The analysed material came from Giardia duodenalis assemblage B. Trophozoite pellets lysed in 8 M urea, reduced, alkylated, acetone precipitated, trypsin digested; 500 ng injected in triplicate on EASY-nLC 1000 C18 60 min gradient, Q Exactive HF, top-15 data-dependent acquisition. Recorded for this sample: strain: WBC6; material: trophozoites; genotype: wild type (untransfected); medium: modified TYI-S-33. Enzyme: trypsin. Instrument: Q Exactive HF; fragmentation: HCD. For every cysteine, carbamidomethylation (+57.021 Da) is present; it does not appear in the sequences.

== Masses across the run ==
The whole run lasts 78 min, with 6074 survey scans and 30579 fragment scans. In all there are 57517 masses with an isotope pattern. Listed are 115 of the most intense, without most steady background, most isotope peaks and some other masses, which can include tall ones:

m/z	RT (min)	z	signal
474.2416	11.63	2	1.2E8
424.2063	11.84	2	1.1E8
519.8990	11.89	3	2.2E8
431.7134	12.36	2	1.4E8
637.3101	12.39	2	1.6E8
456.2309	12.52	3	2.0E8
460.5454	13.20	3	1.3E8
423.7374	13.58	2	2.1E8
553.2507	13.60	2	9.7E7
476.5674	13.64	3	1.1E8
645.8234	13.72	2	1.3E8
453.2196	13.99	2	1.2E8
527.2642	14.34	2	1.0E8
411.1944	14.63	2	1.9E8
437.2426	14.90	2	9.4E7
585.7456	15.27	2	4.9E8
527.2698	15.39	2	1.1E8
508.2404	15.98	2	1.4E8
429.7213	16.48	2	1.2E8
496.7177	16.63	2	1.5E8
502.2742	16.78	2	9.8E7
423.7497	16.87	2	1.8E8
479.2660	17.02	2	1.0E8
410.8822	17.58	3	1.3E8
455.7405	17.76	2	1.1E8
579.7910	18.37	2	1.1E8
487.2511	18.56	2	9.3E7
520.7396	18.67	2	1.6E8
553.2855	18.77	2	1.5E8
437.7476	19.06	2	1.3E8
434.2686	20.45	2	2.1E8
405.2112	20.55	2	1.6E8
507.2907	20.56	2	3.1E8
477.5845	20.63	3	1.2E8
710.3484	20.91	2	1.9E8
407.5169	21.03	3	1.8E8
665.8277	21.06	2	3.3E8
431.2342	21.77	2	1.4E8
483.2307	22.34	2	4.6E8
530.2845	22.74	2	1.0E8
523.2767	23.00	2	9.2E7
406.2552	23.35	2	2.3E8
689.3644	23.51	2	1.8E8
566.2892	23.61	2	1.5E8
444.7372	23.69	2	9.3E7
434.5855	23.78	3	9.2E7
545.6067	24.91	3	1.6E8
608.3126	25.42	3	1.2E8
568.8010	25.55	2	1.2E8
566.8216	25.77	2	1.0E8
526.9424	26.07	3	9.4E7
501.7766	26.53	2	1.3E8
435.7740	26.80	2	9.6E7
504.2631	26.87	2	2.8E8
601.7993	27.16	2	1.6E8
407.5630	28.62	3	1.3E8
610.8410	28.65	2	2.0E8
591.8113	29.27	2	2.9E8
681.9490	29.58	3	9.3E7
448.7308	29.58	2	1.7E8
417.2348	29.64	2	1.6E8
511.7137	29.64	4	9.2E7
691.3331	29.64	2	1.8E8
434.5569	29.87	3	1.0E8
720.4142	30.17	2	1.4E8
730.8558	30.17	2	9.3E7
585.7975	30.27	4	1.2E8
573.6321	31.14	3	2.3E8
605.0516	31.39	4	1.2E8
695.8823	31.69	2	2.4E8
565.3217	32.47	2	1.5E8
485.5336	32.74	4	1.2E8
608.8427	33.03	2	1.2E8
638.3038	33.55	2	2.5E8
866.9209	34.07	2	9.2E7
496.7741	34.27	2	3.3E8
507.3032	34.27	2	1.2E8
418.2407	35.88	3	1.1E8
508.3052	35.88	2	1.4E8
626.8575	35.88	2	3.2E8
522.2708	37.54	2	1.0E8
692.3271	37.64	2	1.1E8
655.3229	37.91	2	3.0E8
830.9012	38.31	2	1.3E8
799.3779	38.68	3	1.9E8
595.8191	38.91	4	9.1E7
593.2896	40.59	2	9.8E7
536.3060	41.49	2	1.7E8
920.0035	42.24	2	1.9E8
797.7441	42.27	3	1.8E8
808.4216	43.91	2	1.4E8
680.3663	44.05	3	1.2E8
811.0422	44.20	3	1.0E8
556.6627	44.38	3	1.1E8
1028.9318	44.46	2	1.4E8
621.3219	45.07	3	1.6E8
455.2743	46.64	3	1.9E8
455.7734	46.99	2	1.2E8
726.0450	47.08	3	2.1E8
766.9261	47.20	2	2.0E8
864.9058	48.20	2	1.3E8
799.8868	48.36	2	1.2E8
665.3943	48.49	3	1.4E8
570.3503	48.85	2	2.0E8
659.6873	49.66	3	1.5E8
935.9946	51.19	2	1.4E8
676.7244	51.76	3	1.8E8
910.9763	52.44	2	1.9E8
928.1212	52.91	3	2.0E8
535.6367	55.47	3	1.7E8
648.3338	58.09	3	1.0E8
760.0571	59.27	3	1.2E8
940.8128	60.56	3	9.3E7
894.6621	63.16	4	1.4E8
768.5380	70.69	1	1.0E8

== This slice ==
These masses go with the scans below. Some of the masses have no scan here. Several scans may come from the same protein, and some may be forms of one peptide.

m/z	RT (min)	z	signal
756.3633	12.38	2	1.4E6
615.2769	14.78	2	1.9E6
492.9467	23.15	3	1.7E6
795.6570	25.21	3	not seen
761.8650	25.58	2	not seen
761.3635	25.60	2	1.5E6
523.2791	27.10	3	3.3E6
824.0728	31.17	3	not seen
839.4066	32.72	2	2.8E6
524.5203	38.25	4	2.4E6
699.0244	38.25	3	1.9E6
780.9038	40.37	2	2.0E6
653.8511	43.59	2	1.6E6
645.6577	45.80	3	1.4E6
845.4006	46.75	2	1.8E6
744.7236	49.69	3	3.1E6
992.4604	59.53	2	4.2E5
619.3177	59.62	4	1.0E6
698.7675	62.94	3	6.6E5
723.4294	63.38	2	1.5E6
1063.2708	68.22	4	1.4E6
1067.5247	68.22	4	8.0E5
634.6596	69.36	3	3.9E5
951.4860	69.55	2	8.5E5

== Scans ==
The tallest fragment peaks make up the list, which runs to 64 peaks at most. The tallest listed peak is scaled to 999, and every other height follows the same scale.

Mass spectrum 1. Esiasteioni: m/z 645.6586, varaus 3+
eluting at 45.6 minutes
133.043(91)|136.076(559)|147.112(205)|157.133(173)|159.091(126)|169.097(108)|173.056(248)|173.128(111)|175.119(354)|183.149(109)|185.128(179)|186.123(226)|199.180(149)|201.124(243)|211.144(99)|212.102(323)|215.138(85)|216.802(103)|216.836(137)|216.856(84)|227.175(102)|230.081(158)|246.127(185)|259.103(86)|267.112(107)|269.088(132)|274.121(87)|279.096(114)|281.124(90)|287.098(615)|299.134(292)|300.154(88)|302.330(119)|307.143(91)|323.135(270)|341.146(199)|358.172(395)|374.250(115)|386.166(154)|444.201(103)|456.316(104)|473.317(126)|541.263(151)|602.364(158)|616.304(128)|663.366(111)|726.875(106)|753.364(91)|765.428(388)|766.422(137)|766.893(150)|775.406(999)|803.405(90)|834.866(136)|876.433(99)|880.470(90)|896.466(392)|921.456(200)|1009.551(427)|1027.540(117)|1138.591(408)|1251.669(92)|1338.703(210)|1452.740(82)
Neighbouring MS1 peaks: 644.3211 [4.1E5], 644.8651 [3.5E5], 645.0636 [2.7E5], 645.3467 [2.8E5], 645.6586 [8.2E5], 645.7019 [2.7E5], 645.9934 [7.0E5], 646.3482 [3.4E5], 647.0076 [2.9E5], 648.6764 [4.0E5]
Peaks accounted for:
  175.119 y1
  374.250 y3
  473.317 y4
  602.364 y5
  765.428 y6
  896.466 y7
  1009.551 y8
  1138.591 y9
  1251.669 y10
  1338.703 y11
  1452.740 y12
  726.875 y12^2
  775.406 y13^2
  173.056 b2
  287.098 b3
  386.166 b4
  766.893 y13-NH3^2
  269.088 b3-H2O
  259.103 a3
  358.172 a4
  173.128 SL-CO internal
  201.124 SL internal
  212.102 PN internal
  281.124 PNS-H2O internal
  299.134 PNS internal
  300.154 EVA internal
  541.263 PNSLE internal
  136.076 imm Y
First choice: GDNVPNSLELMYEVAKR
Confidence in the match: 99%
From: Ankyrin repeat protein (QR46_2434, A0A132NV37)

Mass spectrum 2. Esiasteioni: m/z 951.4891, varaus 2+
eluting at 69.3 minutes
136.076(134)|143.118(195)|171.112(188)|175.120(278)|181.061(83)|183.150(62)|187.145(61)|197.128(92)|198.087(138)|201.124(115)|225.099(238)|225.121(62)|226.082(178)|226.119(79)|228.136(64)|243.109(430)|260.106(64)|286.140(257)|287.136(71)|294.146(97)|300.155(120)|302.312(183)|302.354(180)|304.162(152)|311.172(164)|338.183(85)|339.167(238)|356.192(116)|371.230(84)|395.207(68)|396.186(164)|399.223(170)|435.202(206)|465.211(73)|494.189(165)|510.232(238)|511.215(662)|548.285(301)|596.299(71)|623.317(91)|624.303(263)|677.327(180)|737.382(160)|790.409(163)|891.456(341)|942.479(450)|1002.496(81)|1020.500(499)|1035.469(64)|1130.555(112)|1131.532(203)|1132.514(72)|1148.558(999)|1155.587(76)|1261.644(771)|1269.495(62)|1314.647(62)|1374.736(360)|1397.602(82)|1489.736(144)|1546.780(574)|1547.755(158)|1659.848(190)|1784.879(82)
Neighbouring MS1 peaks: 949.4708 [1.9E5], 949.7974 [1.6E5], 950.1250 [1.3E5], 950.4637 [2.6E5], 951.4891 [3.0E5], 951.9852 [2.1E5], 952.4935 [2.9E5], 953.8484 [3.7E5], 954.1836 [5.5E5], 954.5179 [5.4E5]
Peaks accounted for:
  175.120 y1
  304.162 y2
  435.202 y3
  548.285 y4
  677.327 y5
  790.409 y6
  891.456 y7
  1020.500 y8
  1148.558 y9
  1261.644 y10
  1374.736 y11
  1489.736 y12
  1546.780 y13
  1659.848 y14
  243.109 b2
  356.192 b3
  287.136 y2-NH3
  1002.496 y8-H2O
  1130.555 y9-H2O
  1131.532 y9-NH3
  225.099 b2-H2O
  226.082 b2-NH3
  338.183 b3-H2O
  339.167 b3-NH3
  395.207 b4-H2O
  396.186 b4-NH3
  510.232 b5-H2O
  511.215 b5-NH3
  623.317 b6-H2O
  624.303 b6-NH3
  737.382 b7-NH3
  942.479 p-H2O^2
  143.118 LG-CO internal
  171.112 LG internal
  228.136 NL internal
  286.140 LGD internal
  399.223 LGDL internal
First choice: QNLGDLIQETLELMER
Confidence in the match: 99%
From: Parkin co-regulated/ E04F6.2 like protein (QR46_1680, A0A132NW45)

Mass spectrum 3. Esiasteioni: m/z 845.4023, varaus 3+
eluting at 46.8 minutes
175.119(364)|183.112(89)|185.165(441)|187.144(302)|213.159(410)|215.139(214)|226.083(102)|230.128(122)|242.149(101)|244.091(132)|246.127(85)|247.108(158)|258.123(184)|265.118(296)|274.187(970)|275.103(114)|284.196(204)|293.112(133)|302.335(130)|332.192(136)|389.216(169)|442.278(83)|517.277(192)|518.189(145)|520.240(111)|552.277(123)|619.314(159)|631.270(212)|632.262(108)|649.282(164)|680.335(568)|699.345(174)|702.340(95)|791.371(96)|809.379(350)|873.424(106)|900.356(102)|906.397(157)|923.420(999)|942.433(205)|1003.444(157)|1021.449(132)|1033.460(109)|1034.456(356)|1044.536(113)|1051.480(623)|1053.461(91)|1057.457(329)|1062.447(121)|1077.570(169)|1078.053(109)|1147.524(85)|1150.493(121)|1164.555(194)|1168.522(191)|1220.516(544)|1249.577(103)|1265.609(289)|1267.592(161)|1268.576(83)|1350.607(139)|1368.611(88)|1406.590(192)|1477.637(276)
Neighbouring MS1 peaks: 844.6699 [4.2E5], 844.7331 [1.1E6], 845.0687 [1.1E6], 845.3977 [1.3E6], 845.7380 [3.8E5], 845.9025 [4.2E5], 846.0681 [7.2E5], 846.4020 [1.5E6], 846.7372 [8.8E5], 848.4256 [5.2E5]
Peaks accounted for:
  175.119 y1
  274.187 y2
  389.216 y3
  517.277 y4
  680.335 y5
  809.379 y6
  923.420 y7
  1051.480 y8
  1164.555 y9
  1265.609 y10
  293.112 b2
  649.282 b5
  1021.449 b8
  1168.522 b9
  1267.592 b10
  791.371 y6-H2O
  906.397 y7-NH3
  1033.460 y8-H2O
  1034.456 y8-NH3
  1147.524 y9-NH3
  275.103 b2-H2O
  518.189 b4-H2O
  631.270 b5-H2O
  632.262 b5-NH3
  1003.444 b8-H2O
  1150.493 b9-H2O
  1249.577 b10-H2O
  1350.607 b11-H2O
  265.118 a2
  187.144 TL-CO internal
  215.139 TL internal
  226.083 EN-H2O internal
  242.149 LQ internal
  244.091 EN internal
  520.240 YENL internal
First choice: EYENLKEDFVTLQNEYQDVR picked at isotope +2
Confidence in the match: 99%
From: Ankyrin repeat protein (QR46_2434, A0A132NV37)

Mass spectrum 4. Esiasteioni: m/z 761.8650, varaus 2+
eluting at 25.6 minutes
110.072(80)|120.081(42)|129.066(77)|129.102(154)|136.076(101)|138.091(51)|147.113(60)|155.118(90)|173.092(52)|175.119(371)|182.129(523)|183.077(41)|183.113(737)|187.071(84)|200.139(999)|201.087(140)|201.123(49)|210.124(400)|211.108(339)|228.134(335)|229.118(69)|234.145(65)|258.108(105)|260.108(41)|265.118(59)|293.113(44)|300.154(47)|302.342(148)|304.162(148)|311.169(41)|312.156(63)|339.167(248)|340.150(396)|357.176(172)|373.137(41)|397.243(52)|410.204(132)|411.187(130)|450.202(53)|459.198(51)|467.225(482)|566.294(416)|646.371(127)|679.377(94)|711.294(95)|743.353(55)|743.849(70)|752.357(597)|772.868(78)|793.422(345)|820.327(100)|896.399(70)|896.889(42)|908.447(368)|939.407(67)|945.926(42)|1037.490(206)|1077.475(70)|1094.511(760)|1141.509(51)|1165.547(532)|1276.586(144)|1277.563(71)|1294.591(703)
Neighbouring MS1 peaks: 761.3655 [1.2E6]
Peaks accounted for:
  175.119 y1
  304.162 y2
  467.225 y3
  566.294 y4
  679.377 y5
  793.422 y6
  908.447 y7
  1037.490 y8
  1094.511 y9
  1165.547 y10
  1294.591 y11
  228.134 b2
  357.176 b3
  450.202 y3-NH3
  1077.475 y9-NH3
  1276.586 y11-H2O
  1277.563 y11-NH3
  210.124 b2-H2O
  211.108 b2-NH3
  339.167 b3-H2O
  340.150 b3-NH3
  410.204 b4-H2O
  411.187 b4-NH3
  711.294 b7-H2O
  939.407 b9-NH3
  200.139 a2
  752.357 p-H2O^2
  129.066 AG internal
  173.092 EA-CO internal
  183.077 EA-H2O internal
  187.071 GE internal
  201.087 EA internal
  201.123 VE-CO internal
  229.118 VE internal
  258.108 EAG internal
  265.118 YE-CO internal
  293.113 YE internal
  300.154 VEA internal
  373.137 AGED internal
  136.076 imm Y
First choice: QVEAGEDNIVYER picked at isotope +1
Confidence in the match: 99%

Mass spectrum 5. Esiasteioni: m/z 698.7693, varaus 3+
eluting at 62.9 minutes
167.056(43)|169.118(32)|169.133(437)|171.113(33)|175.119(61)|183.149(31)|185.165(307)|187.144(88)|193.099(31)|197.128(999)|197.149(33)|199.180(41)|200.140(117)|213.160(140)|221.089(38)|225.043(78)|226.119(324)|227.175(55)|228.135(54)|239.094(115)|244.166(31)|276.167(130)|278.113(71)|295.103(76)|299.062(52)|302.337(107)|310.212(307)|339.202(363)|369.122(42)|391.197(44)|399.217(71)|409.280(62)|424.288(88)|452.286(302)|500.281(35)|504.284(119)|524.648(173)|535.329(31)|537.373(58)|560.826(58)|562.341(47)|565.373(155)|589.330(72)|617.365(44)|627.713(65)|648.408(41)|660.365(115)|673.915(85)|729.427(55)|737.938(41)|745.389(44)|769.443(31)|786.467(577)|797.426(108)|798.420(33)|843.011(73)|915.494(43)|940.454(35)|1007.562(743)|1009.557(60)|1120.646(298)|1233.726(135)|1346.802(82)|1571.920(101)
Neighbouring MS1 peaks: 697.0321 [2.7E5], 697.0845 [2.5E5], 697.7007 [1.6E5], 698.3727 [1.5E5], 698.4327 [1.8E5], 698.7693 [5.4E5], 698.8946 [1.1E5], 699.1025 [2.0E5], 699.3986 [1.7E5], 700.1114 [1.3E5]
Peaks accounted for:
  175.119 y1
  276.167 y2
  589.330 y5
  660.365 y6
  797.426 y7
  399.217 y7^2
  1007.562 y9
  504.284 y9^2
  1120.646 y10
  560.826 y10^2
  1233.726 y11
  617.365 y11^2
  1346.802 y12
  673.915 y12^2
  737.938 y13^2
  1571.920 y14
  786.467 y14^2
  843.011 y15^2
  627.713 y17^3
  213.160 b2
  310.212 b3
  409.280 b4
  500.281 y4-H2O
  729.427 y13-NH3^2
  185.165 a2
  169.133 PV-CO internal
  197.128 PV internal
  199.180 LI-CO internal
  226.119 PQ internal
  227.175 LI internal
  339.202 IPQ internal
  452.286 IPQL internal
  565.373 PQLIL internal
  648.408 PVIPQL internal
First choice: VLPVIPQLILPLHAALETR picked at isotope +1
Confidence in the match: 99%
From: Parkin co-regulated/ E04F6.2 like protein (QR46_1680, A0A132NW45)

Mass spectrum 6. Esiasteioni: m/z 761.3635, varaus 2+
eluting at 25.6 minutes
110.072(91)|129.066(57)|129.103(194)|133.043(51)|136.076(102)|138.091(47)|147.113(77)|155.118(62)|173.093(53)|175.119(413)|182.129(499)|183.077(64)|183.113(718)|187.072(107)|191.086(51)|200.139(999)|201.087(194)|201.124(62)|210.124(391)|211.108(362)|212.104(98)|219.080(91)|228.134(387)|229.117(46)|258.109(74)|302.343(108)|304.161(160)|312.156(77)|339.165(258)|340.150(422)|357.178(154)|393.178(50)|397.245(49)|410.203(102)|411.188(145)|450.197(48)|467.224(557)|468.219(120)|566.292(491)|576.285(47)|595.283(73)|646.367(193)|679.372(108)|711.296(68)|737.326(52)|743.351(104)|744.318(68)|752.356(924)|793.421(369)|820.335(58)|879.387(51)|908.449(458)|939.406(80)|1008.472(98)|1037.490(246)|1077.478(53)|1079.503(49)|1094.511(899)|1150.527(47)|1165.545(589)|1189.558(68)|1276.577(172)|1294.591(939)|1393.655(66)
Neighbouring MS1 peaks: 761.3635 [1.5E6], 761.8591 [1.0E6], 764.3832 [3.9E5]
Peaks accounted for:
  175.119 y1
  304.161 y2
  467.224 y3
  566.292 y4
  679.372 y5
  793.421 y6
  908.449 y7
  1037.490 y8
  1094.511 y9
  1165.545 y10
  1294.591 y11
  1393.655 y12
  228.134 b2
  357.178 b3
  450.197 y3-NH3
  1077.478 y9-NH3
  1276.577 y11-H2O
  210.124 b2-H2O
  211.108 b2-NH3
  339.165 b3-H2O
  340.150 b3-NH3
  410.203 b4-H2O
  411.188 b4-NH3
  711.296 b7-H2O
  939.406 b9-NH3
  200.139 a2
  752.356 p-H2O^2
  129.066 AG internal
  173.093 EA-CO internal
  183.077 EA-H2O internal
  187.072 GE internal
  201.087 EA internal
  201.124 VE-CO internal
  229.117 VE internal
  258.109 EAG internal
  136.076 imm Y
First choice: QVEAGEDNIVYER
Confidence in the match: 99%

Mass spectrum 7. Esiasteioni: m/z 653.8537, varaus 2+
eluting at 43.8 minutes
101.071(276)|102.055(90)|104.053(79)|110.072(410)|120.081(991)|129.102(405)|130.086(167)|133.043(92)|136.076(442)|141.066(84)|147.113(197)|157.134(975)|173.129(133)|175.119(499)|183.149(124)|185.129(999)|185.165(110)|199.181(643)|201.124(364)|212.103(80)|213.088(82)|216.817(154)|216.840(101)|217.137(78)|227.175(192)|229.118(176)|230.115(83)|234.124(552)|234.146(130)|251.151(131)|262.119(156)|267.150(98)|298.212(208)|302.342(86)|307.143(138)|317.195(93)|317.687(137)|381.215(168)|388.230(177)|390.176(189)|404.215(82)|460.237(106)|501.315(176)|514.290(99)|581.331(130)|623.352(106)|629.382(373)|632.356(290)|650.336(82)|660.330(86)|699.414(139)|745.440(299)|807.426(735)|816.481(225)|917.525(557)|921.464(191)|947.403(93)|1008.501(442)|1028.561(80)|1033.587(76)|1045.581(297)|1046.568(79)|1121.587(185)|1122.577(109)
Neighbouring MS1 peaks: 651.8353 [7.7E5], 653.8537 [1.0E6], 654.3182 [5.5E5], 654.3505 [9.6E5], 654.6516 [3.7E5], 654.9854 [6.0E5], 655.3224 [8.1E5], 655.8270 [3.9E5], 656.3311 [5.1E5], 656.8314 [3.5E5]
Peaks accounted for:
  175.119 y1
  317.195 y3
  388.230 y4
  501.315 y5
  632.356 y6
  745.440 y7
  816.481 y8
  917.525 y9
  1045.581 y10
  262.119 b2
  390.176 b3
  1028.561 y10-NH3
  514.290 y10-H2O^2
  234.124 a2
  101.071 imm Q
  104.053 imm M
  120.081 imm F
First choice: NFQTALMIAAAR
Confidence in the match: 99%
From: Ankyrin repeat protein (QR46_2434, A0A132NV37)

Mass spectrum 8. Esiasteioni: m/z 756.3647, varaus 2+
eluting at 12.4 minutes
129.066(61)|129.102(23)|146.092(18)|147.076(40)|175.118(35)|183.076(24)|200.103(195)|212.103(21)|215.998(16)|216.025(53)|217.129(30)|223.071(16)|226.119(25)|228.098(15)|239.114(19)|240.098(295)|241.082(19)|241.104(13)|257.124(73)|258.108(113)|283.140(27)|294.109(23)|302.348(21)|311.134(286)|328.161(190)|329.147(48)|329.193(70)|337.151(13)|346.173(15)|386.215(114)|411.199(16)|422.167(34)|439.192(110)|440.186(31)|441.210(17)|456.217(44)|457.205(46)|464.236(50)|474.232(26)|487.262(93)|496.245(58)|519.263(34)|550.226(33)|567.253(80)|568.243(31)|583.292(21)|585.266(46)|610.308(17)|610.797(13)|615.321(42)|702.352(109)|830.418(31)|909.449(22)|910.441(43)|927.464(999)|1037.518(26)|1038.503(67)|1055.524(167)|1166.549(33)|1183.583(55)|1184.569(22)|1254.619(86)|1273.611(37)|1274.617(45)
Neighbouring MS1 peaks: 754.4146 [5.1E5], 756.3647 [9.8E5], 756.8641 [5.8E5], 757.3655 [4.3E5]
Peaks accounted for:
  175.118 y1
  329.193 y3
  386.215 y4
  487.262 y5
  615.321 y6
  702.352 y7
  830.418 y8
  927.464 y9
  464.236 y9^2
  1055.524 y10
  1183.583 y11
  1254.619 y12
  258.108 b2
  329.147 b3
  457.205 b4
  585.266 b5
  909.449 y9-H2O
  910.441 y9-NH3
  1037.518 y10-H2O
  1038.503 y10-NH3
  519.263 y10-H2O^2
  1166.549 y11-NH3
  583.292 y11-H2O^2
  240.098 b2-H2O
  241.082 b2-NH3
  311.134 b3-H2O
  439.192 b4-H2O
  567.253 b5-H2O
  200.103 QA internal
  212.103 GPG internal
  226.119 QP internal
  257.124 QQ internal
  328.161 QAQ internal
  441.210 QPQS internal
  456.217 QAQQ internal
First choice: EQAQQPQSQTGPGR
Confidence in the match: 99%

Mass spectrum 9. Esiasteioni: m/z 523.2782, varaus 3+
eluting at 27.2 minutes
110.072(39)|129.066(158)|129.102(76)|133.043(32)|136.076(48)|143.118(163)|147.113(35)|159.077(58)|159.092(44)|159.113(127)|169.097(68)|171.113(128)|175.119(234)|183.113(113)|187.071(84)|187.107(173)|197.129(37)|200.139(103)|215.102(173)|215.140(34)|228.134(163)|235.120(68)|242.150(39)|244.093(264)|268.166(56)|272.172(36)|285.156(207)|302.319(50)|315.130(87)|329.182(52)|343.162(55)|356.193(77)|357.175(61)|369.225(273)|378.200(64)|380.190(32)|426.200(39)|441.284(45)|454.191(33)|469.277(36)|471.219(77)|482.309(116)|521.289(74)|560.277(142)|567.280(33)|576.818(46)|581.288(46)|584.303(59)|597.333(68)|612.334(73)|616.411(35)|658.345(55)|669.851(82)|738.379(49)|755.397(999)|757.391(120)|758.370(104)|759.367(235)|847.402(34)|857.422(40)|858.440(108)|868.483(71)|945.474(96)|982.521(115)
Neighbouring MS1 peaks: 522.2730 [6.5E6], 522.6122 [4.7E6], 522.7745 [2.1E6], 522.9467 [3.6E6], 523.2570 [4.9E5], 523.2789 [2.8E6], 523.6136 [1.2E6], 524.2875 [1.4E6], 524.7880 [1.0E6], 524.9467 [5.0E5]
Peaks accounted for: nothing assigned
First choice: none found

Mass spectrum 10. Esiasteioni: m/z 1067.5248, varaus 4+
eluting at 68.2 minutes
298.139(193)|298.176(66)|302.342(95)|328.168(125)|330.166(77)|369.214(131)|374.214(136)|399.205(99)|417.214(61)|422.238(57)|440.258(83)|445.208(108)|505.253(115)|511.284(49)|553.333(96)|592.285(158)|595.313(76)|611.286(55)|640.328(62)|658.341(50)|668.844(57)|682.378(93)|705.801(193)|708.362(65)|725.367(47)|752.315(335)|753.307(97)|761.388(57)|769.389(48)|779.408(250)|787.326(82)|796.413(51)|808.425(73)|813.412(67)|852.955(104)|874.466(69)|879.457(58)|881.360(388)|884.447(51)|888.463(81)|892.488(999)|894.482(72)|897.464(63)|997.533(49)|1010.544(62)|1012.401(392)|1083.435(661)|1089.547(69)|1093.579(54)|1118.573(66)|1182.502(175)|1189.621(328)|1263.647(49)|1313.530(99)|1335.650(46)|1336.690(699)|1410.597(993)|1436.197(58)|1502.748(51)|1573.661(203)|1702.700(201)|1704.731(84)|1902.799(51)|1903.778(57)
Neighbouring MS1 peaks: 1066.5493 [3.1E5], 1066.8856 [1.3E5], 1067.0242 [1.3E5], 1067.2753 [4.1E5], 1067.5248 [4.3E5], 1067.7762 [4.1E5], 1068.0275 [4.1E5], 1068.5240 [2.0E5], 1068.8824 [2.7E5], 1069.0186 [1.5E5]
Peaks accounted for:
  374.214 y3
  505.253 y4
  592.285 y5
  752.315 y6
  881.360 y7
  1012.401 y8
  1083.435 y9
  1182.502 y10
  1313.530 y11
  1410.597 y12
  705.801 y12^2
  1573.661 y13
  787.326 y13^2
  1702.700 y14
  1902.799 y16
  708.362 b7
  779.408 b8
  892.488 b9
  1118.573 b11
  1189.621 b12
  595.313 b12^2
  1336.690 b13
  668.844 b13^2
  725.367 b14^2
  761.388 b8-H2O
  874.466 b9-H2O
  298.139 PEA internal
  328.168 PMV internal
  330.166 LES internal
  399.205 PMVA internal
  445.208 PEAF internal
First choice: TVADALHAIPEAFP[Oxidation]SLAALESQLTVEYPMVAMECSMQAR picked at isotope +3
Confidence in the match: 99%

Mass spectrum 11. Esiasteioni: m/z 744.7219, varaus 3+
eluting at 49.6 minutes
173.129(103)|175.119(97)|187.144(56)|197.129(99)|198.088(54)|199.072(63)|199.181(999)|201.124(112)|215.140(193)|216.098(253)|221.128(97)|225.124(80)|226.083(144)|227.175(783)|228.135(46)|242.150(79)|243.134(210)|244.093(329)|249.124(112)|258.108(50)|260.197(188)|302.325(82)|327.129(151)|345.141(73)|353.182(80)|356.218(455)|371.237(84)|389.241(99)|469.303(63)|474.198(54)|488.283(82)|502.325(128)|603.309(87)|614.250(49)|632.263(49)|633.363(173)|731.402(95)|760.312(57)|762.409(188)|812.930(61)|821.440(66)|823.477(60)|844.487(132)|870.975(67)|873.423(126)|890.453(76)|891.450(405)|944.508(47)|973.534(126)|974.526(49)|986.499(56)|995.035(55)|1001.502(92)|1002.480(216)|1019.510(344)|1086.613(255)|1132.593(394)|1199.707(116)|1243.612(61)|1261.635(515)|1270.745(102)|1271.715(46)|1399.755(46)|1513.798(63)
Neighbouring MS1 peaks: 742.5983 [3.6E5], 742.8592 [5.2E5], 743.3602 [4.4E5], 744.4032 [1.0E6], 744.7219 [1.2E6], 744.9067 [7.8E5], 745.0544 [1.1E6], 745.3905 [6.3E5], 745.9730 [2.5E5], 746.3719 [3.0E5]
Peaks accounted for:
  175.119 y1
  488.283 y4
  603.309 y5
  731.402 y6
  844.487 y7
  973.534 y8
  1086.613 y9
  1199.707 y10
  1270.745 y11
  1513.798 y13
  821.440 y14^2
  870.975 y15^2
  944.508 y16^2
  995.035 y17^2
  244.093 b2
  345.141 b3
  812.930 y14-NH3^2
  226.083 b2-H2O
  327.129 b3-H2O
  474.198 b4-H2O
  216.098 a2
  356.218 ILE internal
  469.303 ILEL internal
First choice: NETFVQNEAILELKDELAR
Confidence in the match: 99%
From: Ankyrin repeat protein (QR46_2434, A0A132NV37)

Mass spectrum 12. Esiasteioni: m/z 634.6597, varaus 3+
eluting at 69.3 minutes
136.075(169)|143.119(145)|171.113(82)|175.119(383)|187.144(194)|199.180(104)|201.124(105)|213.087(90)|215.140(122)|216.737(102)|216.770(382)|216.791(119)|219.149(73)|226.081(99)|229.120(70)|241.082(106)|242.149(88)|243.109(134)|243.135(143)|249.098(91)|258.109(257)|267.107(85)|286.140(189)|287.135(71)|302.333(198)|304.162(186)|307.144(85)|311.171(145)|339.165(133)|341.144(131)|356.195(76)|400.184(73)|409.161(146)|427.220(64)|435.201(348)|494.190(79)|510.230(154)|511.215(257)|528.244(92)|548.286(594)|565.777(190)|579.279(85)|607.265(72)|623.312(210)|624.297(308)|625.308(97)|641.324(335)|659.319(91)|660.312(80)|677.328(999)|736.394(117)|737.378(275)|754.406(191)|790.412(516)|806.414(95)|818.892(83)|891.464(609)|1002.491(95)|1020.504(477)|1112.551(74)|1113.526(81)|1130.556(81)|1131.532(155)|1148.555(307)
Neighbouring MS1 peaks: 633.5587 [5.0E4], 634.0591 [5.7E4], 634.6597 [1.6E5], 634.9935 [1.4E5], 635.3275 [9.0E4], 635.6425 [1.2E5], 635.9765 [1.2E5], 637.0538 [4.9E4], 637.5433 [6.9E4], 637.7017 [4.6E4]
Same neutral mass as scan 2, at another charge and at about the same time. The peaks in common include that scan's y2, y3, y4, y5, y6, y7, y8 and y9.
Peaks accounted for:
  175.119 y1
  304.162 y2
  435.201 y3
  548.286 y4
  677.328 y5
  339.165 y5^2
  790.412 y6
  891.464 y7
  1020.504 y8
  1148.555 y9
  243.109 b2
  356.195 b3
  528.244 b5
  641.324 b6
  754.406 b7
  1112.551 b10
  287.135 y2-NH3
  659.319 y5-H2O
  660.312 y5-NH3
  1002.491 y8-H2O
  1130.556 y9-H2O
  1131.532 y9-NH3
  565.777 y9-H2O^2
  226.081 b2-NH3
  510.230 b5-H2O
  511.215 b5-NH3
  623.312 b6-H2O
  624.297 b6-NH3
  736.394 b7-H2O
  737.378 b7-NH3
  143.119 LG-CO internal
  171.113 LG internal
  187.144 TL-CO internal
  201.124 DL-CO internal
  215.140 TL internal
  229.120 DL internal
  242.149 IQ internal
  243.135 LE internal
  258.109 QE internal
  286.140 LGD internal
  400.184 NLGD internal
First choice: QNLGDLIQETLELMER
Confidence in the match: 99%
From: Parkin co-regulated/ E04F6.2 like protein (QR46_1680, A0A132NW45)

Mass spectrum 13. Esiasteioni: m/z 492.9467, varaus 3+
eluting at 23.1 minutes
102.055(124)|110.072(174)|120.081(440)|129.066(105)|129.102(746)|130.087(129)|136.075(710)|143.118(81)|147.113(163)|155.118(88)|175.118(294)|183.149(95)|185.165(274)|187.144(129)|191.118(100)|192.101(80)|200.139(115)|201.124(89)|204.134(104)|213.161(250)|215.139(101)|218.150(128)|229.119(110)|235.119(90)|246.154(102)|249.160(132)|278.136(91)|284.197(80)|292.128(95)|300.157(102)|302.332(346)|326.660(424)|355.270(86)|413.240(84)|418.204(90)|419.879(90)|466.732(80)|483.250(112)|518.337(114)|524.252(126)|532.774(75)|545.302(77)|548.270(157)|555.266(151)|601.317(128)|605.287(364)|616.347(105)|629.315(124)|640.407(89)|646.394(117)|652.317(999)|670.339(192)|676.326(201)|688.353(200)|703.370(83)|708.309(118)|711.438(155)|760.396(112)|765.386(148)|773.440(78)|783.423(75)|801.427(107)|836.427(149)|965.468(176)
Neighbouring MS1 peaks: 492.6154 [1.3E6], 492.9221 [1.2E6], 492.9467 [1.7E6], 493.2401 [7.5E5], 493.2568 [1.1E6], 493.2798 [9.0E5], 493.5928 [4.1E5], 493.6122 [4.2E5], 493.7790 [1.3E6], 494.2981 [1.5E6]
Peaks accounted for:
  147.113 y1
  204.134 y2
  545.302 y5
  616.347 y6
  703.370 y7
  760.396 y8
  355.270 b3
  518.337 b4
  646.394 b5
  129.102 y1-H2O
  130.087 y1-NH3
  300.157 y6-NH3^2
  136.075 imm Y
First choice: KLIYQAGSANNLGK
Confidence in the match: 90%
From: Ankyrin repeat protein (QR46_2434, A0A132NV37)
Probable co-eluting peptide: KAVIVEALPHNER, charge 3, m/z 492.62; its peaks: y1 175.118, b2 200.139, y3 418.204, y4 555.266, b6 640.407, y5 652.317, b7 711.438

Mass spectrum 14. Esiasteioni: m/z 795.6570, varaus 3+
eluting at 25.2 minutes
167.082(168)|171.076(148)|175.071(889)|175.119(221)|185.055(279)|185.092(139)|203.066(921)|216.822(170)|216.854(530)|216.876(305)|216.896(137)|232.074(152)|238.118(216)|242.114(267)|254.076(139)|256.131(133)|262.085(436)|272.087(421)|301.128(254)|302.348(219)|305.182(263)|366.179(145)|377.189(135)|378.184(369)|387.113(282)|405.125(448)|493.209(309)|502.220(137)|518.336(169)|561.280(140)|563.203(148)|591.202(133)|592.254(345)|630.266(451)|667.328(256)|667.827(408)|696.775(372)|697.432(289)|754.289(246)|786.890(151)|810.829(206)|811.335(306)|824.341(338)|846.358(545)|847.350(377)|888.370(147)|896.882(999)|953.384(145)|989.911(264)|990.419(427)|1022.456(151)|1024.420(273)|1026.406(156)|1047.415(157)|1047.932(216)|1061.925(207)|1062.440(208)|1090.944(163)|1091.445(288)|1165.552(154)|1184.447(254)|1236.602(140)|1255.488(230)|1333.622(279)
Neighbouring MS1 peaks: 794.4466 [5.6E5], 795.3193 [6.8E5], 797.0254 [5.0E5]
Peaks accounted for:
  378.184 y3
  493.209 y4
  630.266 y5
  824.341 y7
  953.384 y8
  1024.420 y9
  1184.447 y10
  1255.488 y11
  696.775 y12^2
  754.289 y13^2
  810.829 y14^2
  846.358 y15^2
  896.882 y16^2
  989.911 y17^2
  1047.415 y18^2
  1090.944 y19^2
  203.066 b2
  405.125 b4
  591.202 b5
  888.370 y16-NH3^2
  185.055 b2-H2O
  272.087 b3-H2O
  387.113 b4-H2O
  175.071 a2
  563.203 a5
  232.074 AC internal
  811.335 y14^2 iso1
  990.419 y17^2 iso1
  1091.445 y19^2 iso1
First choice: DSSDWTALDHACAEGHHDCAK picked at isotope +2
Confidence in the match: 99%
From: Ankyrin repeat protein (QR46_2434, A0A132NV37)

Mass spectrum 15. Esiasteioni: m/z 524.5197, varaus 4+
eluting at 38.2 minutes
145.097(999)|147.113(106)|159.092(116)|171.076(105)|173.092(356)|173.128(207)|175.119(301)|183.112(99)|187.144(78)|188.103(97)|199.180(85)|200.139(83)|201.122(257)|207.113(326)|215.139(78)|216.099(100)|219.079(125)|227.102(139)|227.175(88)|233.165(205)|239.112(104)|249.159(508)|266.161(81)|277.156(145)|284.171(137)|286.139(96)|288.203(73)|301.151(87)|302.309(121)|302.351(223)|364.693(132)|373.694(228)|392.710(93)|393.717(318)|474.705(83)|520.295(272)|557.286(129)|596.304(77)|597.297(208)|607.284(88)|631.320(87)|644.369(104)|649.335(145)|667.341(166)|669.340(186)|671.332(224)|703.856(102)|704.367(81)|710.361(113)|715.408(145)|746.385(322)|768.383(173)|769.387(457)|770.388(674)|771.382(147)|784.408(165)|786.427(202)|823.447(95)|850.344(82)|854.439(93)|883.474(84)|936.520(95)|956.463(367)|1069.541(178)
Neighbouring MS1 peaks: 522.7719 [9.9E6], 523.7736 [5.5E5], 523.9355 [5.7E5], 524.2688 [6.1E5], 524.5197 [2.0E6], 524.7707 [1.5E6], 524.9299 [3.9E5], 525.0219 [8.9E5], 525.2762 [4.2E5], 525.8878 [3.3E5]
Peaks accounted for:
  147.113 y1
  284.171 y2
  557.286 y4
  671.332 y5
  784.408 y6
  392.710 y6^2
  956.463 y8
  1069.541 y9
  703.856 y12^2
  854.439 y15^2
  173.092 b2
  266.161 y2-H2O
  704.367 b14-NH3^2
  145.097 a2
  286.139 IGD internal
First choice: TANTSTIHTVIGDINCLHK
Confidence in the match: 99%

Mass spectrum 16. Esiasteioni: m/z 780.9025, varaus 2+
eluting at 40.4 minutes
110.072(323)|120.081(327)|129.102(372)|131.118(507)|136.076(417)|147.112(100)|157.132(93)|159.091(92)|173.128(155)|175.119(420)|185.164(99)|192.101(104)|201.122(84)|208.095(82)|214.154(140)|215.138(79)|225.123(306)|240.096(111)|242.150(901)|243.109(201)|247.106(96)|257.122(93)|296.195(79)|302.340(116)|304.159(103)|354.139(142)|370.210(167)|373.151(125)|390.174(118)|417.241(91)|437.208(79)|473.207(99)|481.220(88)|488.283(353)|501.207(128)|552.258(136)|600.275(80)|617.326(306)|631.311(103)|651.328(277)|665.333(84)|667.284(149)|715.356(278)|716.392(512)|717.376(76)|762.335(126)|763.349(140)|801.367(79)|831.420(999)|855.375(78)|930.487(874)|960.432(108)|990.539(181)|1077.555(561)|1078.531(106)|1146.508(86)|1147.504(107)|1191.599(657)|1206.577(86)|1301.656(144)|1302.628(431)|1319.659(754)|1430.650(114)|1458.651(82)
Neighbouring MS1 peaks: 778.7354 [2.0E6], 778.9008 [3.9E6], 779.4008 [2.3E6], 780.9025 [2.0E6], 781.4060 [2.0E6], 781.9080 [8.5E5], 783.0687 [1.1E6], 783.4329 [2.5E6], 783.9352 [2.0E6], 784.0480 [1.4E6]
Peaks accounted for:
  175.119 y1
  304.159 y2
  417.241 y3
  488.283 y4
  617.326 y5
  716.392 y6
  831.420 y7
  930.487 y8
  1077.555 y9
  1191.599 y10
  1319.659 y11
  242.150 b2
  370.210 b3
  1301.656 y11-H2O
  1302.628 y11-NH3
  651.328 y11-H2O^2
  715.356 y12-H2O^2
  225.123 b2-NH3
  214.154 a2
  243.109 QN internal
  257.122 QQ internal
  390.174 QNF internal
  120.081 imm F
First choice: IQQNFVDVEALER
Confidence in the match: 99%
From: Ankyrin repeat protein (QR46_2434, A0A132NV37)

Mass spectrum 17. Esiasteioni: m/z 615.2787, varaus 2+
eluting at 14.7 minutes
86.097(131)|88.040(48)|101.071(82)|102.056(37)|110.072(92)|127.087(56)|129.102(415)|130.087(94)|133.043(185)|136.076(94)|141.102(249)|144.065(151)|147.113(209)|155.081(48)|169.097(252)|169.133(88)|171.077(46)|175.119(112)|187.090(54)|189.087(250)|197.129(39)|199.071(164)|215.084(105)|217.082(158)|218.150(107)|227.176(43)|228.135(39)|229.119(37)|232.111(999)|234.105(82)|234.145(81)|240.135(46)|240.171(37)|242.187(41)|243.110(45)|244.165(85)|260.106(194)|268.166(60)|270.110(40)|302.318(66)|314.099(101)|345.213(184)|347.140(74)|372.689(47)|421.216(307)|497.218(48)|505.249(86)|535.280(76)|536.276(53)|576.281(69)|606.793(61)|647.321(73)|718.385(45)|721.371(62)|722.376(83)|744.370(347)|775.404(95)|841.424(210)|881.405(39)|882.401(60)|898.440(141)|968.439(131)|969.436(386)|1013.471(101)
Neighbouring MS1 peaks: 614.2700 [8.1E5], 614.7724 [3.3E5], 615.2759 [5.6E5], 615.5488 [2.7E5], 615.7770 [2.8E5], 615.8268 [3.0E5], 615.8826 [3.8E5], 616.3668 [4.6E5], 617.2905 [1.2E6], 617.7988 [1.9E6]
Peaks accounted for:
  147.113 y1
  345.213 y3
  505.249 y4
  576.281 y5
  647.321 y6
  744.370 y7
  372.689 y7^2
  841.424 y8
  421.216 y8^2
  898.440 y9
  1013.471 y10
  217.082 b2
  129.102 y1-H2O
  130.087 y1-NH3
  199.071 b2-H2O
  314.099 b3-H2O
  88.040 a1
  189.087 a2
  240.135 PAA internal
  270.110 DGP internal
  497.218 PPAAC internal
  133.043 imm C(cam)
First choice: DTDGPPAACPTK
Confidence in the match: 99%
From: Parkin co-regulated/ E04F6.2 like protein (QR46_1680, A0A132NW45)
Probable co-eluting peptide: CVSCSVSTEAK, charge 2, m/z 614.27; its peaks: y2 218.150, b2 260.106, b3 347.140, y7 721.371, y8 881.405, y9 968.439

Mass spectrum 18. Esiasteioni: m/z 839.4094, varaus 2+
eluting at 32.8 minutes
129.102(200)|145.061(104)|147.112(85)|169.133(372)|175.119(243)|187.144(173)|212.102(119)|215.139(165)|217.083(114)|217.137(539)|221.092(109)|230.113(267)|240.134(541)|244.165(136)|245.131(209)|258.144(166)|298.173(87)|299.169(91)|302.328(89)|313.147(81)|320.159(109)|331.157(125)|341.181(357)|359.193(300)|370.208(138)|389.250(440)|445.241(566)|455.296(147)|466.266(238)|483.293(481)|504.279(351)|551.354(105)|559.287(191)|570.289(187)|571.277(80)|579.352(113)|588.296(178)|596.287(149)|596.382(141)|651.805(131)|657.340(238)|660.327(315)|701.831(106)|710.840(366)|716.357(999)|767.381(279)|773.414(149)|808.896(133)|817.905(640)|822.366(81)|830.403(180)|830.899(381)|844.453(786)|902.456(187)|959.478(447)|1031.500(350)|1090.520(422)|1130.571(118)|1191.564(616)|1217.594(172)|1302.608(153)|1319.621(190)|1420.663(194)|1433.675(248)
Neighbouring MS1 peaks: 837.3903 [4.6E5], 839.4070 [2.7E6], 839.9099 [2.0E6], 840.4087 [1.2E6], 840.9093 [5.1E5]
Peaks accounted for:
  147.112 y1
  445.241 y4
  559.287 y5
  660.327 y6
  773.414 y7
  902.456 y8
  1031.500 y9
  1130.571 y10
  1217.594 y11
  1433.675 y13
  245.131 b2
  129.102 y1-H2O
  331.157 y3-NH3
  217.137 a2
  830.403 p-H2O^2
  830.899 p-NH3^2
First choice: IMSESVEELTNPNSK
Confidence in the match: 90%
From: Ankyrin repeat protein (QR46_2434, A0A132NV37)

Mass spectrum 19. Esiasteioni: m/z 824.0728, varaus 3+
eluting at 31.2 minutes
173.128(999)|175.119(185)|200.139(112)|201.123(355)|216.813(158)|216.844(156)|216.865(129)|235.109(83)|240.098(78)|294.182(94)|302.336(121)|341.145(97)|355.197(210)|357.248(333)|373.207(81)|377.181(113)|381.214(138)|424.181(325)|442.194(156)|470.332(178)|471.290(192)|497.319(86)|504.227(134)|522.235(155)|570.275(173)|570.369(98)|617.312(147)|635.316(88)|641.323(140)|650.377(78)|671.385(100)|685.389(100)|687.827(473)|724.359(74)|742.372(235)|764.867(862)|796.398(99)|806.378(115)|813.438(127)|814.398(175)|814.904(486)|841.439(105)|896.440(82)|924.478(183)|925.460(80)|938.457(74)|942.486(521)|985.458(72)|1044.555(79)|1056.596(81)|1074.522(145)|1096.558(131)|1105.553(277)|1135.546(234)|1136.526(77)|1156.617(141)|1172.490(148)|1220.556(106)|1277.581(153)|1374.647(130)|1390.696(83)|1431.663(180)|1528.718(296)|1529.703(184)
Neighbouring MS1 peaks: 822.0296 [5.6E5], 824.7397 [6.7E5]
Peaks accounted for:
  357.248 y3
  471.290 y4
  685.389 y6
  813.438 y7
  1105.553 y9
  1277.581 y11
  1374.647 y12
  687.827 y12^2
  1431.663 y13
  985.458 y18^2
  1135.546 y21^2
  201.123 b2
  373.207 b4
  841.439 b8
  942.486 b9
  1096.558 b11
  1528.718 b15
  764.867 b15^2
  806.378 y15-H2O^2
  355.197 b4-H2O
  924.478 b9-H2O
  925.460 b9-NH3
  617.312 b13-NH3^2
  173.128 a2
  200.139 AK internal
  341.145 PDQ internal
  424.181 PGPGD internal
  442.194 PDQT internal
First choice: TVTAKPDQTPGPGDYEQDVNPIK
Confidence in the match: 99%

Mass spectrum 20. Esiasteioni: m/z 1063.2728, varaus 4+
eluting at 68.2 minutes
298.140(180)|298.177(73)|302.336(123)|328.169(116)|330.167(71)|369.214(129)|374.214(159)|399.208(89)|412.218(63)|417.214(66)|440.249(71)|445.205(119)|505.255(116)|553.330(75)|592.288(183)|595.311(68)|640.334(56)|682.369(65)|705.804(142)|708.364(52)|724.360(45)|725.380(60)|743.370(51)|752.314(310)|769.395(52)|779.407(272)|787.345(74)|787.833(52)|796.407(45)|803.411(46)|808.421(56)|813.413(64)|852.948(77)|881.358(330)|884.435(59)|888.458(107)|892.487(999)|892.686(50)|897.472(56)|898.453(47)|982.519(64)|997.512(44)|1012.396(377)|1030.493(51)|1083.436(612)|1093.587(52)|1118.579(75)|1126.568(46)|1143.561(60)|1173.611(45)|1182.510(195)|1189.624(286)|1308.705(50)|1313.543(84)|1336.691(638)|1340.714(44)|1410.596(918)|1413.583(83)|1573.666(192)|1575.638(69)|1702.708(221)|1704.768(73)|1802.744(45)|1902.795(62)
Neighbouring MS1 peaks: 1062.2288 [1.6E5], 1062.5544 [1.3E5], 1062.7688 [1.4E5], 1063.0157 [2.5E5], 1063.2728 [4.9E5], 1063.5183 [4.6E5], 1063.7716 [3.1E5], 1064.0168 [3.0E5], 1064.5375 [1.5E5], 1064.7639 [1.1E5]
Peaks accounted for:
  374.214 y3
  505.255 y4
  592.288 y5
  752.314 y6
  881.358 y7
  1012.396 y8
  1083.436 y9
  1182.510 y10
  1313.543 y11
  1410.596 y12
  705.804 y12^2
  1573.666 y13
  787.345 y13^2
  1702.708 y14
  1902.795 y16
  708.364 b7
  779.407 b8
  892.487 b9
  1118.579 b11
  1189.624 b12
  595.311 b12^2
  1336.691 b13
  852.948 b17^2
  888.458 b18^2
  1173.611 b23^2
  808.421 b16-H2O^2
  298.140 PEA internal
  298.177 PSL internal
  328.169 PMV internal
  330.167 LES internal
  369.214 PSLA internal
  399.208 PMVA internal
  440.249 PSLAA internal
  445.205 PEAF internal
  553.330 PSLAAL internal
First choice: TVADALHAIPEAFPSLAALESQLTVEYPMVAMECSMQAR picked at isotope +2
Confidence in the match: 98%

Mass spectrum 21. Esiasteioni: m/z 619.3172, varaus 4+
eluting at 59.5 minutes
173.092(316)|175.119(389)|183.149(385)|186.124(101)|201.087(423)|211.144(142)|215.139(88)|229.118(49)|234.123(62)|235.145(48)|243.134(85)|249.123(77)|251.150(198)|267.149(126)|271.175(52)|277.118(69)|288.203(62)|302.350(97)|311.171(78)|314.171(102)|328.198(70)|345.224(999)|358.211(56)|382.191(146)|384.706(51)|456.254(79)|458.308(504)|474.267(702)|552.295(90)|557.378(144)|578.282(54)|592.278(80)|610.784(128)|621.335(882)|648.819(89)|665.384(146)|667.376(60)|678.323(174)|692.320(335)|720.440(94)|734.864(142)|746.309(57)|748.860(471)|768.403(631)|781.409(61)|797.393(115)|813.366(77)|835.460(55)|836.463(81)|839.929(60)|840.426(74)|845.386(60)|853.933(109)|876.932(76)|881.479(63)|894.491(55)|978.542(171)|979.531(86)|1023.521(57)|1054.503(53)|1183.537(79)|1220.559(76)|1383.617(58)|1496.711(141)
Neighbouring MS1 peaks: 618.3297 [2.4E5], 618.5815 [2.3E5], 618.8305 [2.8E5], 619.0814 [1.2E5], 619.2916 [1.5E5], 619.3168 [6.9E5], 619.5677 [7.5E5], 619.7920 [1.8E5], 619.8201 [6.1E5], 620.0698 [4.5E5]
Peaks accounted for:
  175.119 y1
  288.203 y2
  345.224 y3
  474.267 y4
  621.335 y5
  311.171 y5^2
  768.403 y6
  384.706 y6^2
  881.479 y7
  978.542 y8
  201.087 b2
  314.171 b3
  1220.559 b10
  610.784 b10^2
  692.320 b11^2
  1496.711 b12
  748.860 b12^2
  797.393 b13^2
  853.933 b14^2
  271.175 y2-NH3
  328.198 y3-NH3
  456.254 y4-H2O
  173.092 a2
  183.149 LP-CO internal
  211.144 LP internal
  215.139 EI-CO internal
  229.118 LD internal
  243.134 EI internal
  249.123 FE-CO internal
  277.118 FE internal
  358.211 PIF internal
First choice: AEIEQLDFHHYLPIFFEGLR
Confidence in the match: 99%
From: Parkin co-regulated/ E04F6.2 like protein (QR46_1680, A0A132NW45)

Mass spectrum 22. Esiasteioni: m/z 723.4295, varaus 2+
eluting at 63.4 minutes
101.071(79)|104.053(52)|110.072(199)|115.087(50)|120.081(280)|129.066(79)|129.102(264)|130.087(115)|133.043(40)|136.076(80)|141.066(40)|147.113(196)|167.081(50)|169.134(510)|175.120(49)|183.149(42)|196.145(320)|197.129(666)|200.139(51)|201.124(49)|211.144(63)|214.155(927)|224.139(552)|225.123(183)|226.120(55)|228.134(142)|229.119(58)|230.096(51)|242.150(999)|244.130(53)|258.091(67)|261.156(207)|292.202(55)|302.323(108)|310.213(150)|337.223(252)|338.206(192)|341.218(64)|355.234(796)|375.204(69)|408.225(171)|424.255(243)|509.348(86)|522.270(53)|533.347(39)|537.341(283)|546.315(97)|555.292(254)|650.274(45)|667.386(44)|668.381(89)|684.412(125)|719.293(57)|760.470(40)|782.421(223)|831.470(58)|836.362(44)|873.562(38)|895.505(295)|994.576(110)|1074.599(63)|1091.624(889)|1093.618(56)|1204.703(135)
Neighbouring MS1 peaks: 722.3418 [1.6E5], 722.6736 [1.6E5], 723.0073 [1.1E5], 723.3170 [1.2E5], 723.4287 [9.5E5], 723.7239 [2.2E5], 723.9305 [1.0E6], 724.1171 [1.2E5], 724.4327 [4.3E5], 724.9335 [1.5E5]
Peaks accounted for:
  147.113 y1
  261.156 y2
  408.225 y3
  555.292 y4
  668.381 y5
  782.421 y6
  895.505 y7
  994.576 y8
  1091.624 y9
  546.315 y9^2
  1204.703 y10
  242.150 b2
  355.234 b3
  129.102 y1-H2O
  130.087 y1-NH3
  244.130 y2-NH3
  1074.599 y9-NH3
  224.139 b2-H2O
  225.123 b2-NH3
  337.223 b3-H2O
  338.206 b3-NH3
  533.347 b5-H2O
  760.470 b7-H2O
  873.562 b8-H2O
  101.071 a1
  214.155 a2
  169.134 PV-CO internal
  183.149 LP-CO internal
  197.129 PV internal
  200.139 IN-CO internal
  211.144 LP internal
  228.134 IN internal
  310.213 LPV internal
  341.218 INI internal
  375.204 NIF internal
  424.255 PVIN internal
  522.270 NIFF internal
  537.341 PVINI internal
  684.412 PVINIF internal
  120.081 imm F
First choice: QLLPVINIFFNK
Confidence in the match: 99%
From: Parkin co-regulated/ E04F6.2 like protein (QR46_1680, A0A132NW45)

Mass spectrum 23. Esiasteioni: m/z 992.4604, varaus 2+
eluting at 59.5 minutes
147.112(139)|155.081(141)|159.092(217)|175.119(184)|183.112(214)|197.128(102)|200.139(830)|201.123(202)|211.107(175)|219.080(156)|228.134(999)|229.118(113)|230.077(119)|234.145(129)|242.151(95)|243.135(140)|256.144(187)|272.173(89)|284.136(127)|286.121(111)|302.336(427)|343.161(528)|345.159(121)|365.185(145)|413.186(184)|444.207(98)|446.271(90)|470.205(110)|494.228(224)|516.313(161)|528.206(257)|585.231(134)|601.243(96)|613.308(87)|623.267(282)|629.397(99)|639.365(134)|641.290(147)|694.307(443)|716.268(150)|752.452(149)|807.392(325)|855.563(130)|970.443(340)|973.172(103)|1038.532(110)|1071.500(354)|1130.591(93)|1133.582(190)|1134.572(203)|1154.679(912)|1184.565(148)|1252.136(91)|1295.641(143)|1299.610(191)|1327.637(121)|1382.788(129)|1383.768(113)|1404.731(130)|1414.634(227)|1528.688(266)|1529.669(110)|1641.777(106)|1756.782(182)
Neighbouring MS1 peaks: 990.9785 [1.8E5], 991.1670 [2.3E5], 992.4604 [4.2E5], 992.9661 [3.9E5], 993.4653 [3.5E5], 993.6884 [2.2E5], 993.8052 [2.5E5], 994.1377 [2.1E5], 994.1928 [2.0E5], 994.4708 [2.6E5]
Peaks accounted for:
  147.112 y1
  234.145 y2
  365.185 y3
  494.228 y4
  623.267 y5
  694.307 y6
  807.392 y7
  970.443 y8
  1071.500 y9
  1299.610 y11
  1414.634 y12
  1528.688 y13
  1641.777 y14
  1756.782 y15
  228.134 b2
  343.161 b3
  211.107 b2-NH3
  200.139 a2
  201.123 LD-CO internal
  219.080 MS internal
  229.118 LD internal
  230.077 ND internal
First choice: NLDLNDDLTYLAEEMSK
Confidence in the match: 99%
From: Ankyrin repeat protein (QR46_2434, A0A132NV37)

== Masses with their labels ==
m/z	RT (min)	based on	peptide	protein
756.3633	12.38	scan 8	EQAQQPQSQTGPGR	-
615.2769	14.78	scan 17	DTDGPPAACPTK	Parkin co-regulated/ E04F6.2 like protein (A0A132NW45)
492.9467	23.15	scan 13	KLIYQAGSANNLGK	Ankyrin repeat protein (A0A132NV37)
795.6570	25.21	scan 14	DSSDWTALDHACAEGHHDCAK picked at isotope +2	Ankyrin repeat protein (A0A132NV37)
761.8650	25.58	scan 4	QVEAGEDNIVYER picked at isotope +1	-
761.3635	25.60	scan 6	QVEAGEDNIVYER	-
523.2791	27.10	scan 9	unlabelled	-
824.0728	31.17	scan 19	TVTAKPDQTPGPGDYEQDVNPIK	-
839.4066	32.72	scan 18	IMSESVEELTNPNSK	Ankyrin repeat protein (A0A132NV37)
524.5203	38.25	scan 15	TANTSTIHTVIGDINCLHK	-
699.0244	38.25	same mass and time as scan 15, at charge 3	TANTSTIHTVIGDINCLHK	-
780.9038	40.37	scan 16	IQQNFVDVEALER	Ankyrin repeat protein (A0A132NV37)
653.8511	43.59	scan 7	NFQTALMIAAAR	Ankyrin repeat protein (A0A132NV37)
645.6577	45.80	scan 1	GDNVPNSLELMYEVAKR	Ankyrin repeat protein (A0A132NV37)
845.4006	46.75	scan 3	EYENLKEDFVTLQNEYQDVR picked at isotope +2	Ankyrin repeat protein (A0A132NV37)
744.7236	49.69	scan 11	NETFVQNEAILELKDELAR	Ankyrin repeat protein (A0A132NV37)
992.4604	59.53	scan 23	NLDLNDDLTYLAEEMSK	Ankyrin repeat protein (A0A132NV37)
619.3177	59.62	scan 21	AEIEQLDFHHYLPIFFEGLR	Parkin co-regulated/ E04F6.2 like protein (A0A132NW45)
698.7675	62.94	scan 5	VLPVIPQLILPLHAALETR picked at isotope +1	Parkin co-regulated/ E04F6.2 like protein (A0A132NW45)
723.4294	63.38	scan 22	QLLPVINIFFNK	Parkin co-regulated/ E04F6.2 like protein (A0A132NW45)
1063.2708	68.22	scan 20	TVADALHAIPEAFPSLAALESQLTVEYPMVAMECSMQAR picked at isotope +2	-
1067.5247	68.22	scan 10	TVADALHAIPEAFP[Oxidation]SLAALESQLTVEYPMVAMECSMQAR picked at isotope +3	-
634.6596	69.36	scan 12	QNLGDLIQETLELMER	Parkin co-regulated/ E04F6.2 like protein (A0A132NW45)
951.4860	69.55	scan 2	QNLGDLIQETLELMER	Parkin co-regulated/ E04F6.2 like protein (A0A132NW45)

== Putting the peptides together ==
- Scans 1, 3, 7, 11, 13, 14, 16, 18 and 23: 9 peptides of Ankyrin repeat protein (QR46_2434, A0A132NV37). These scans cover residues 95-106, 155-175, 270-286, 294-313, 318-332, 403-415, 439-457, 543-559 and 652-665 of its 865 residues.
- Scans 2, 5, 12, 17, 21 and 22: 5 peptides of Parkin co-regulated/ E04F6.2 like protein (QR46_1680, A0A132NW45). These scans cover residues 34-45, 80-99, 124-142, 174-185 and 201-216 of its 237 residues.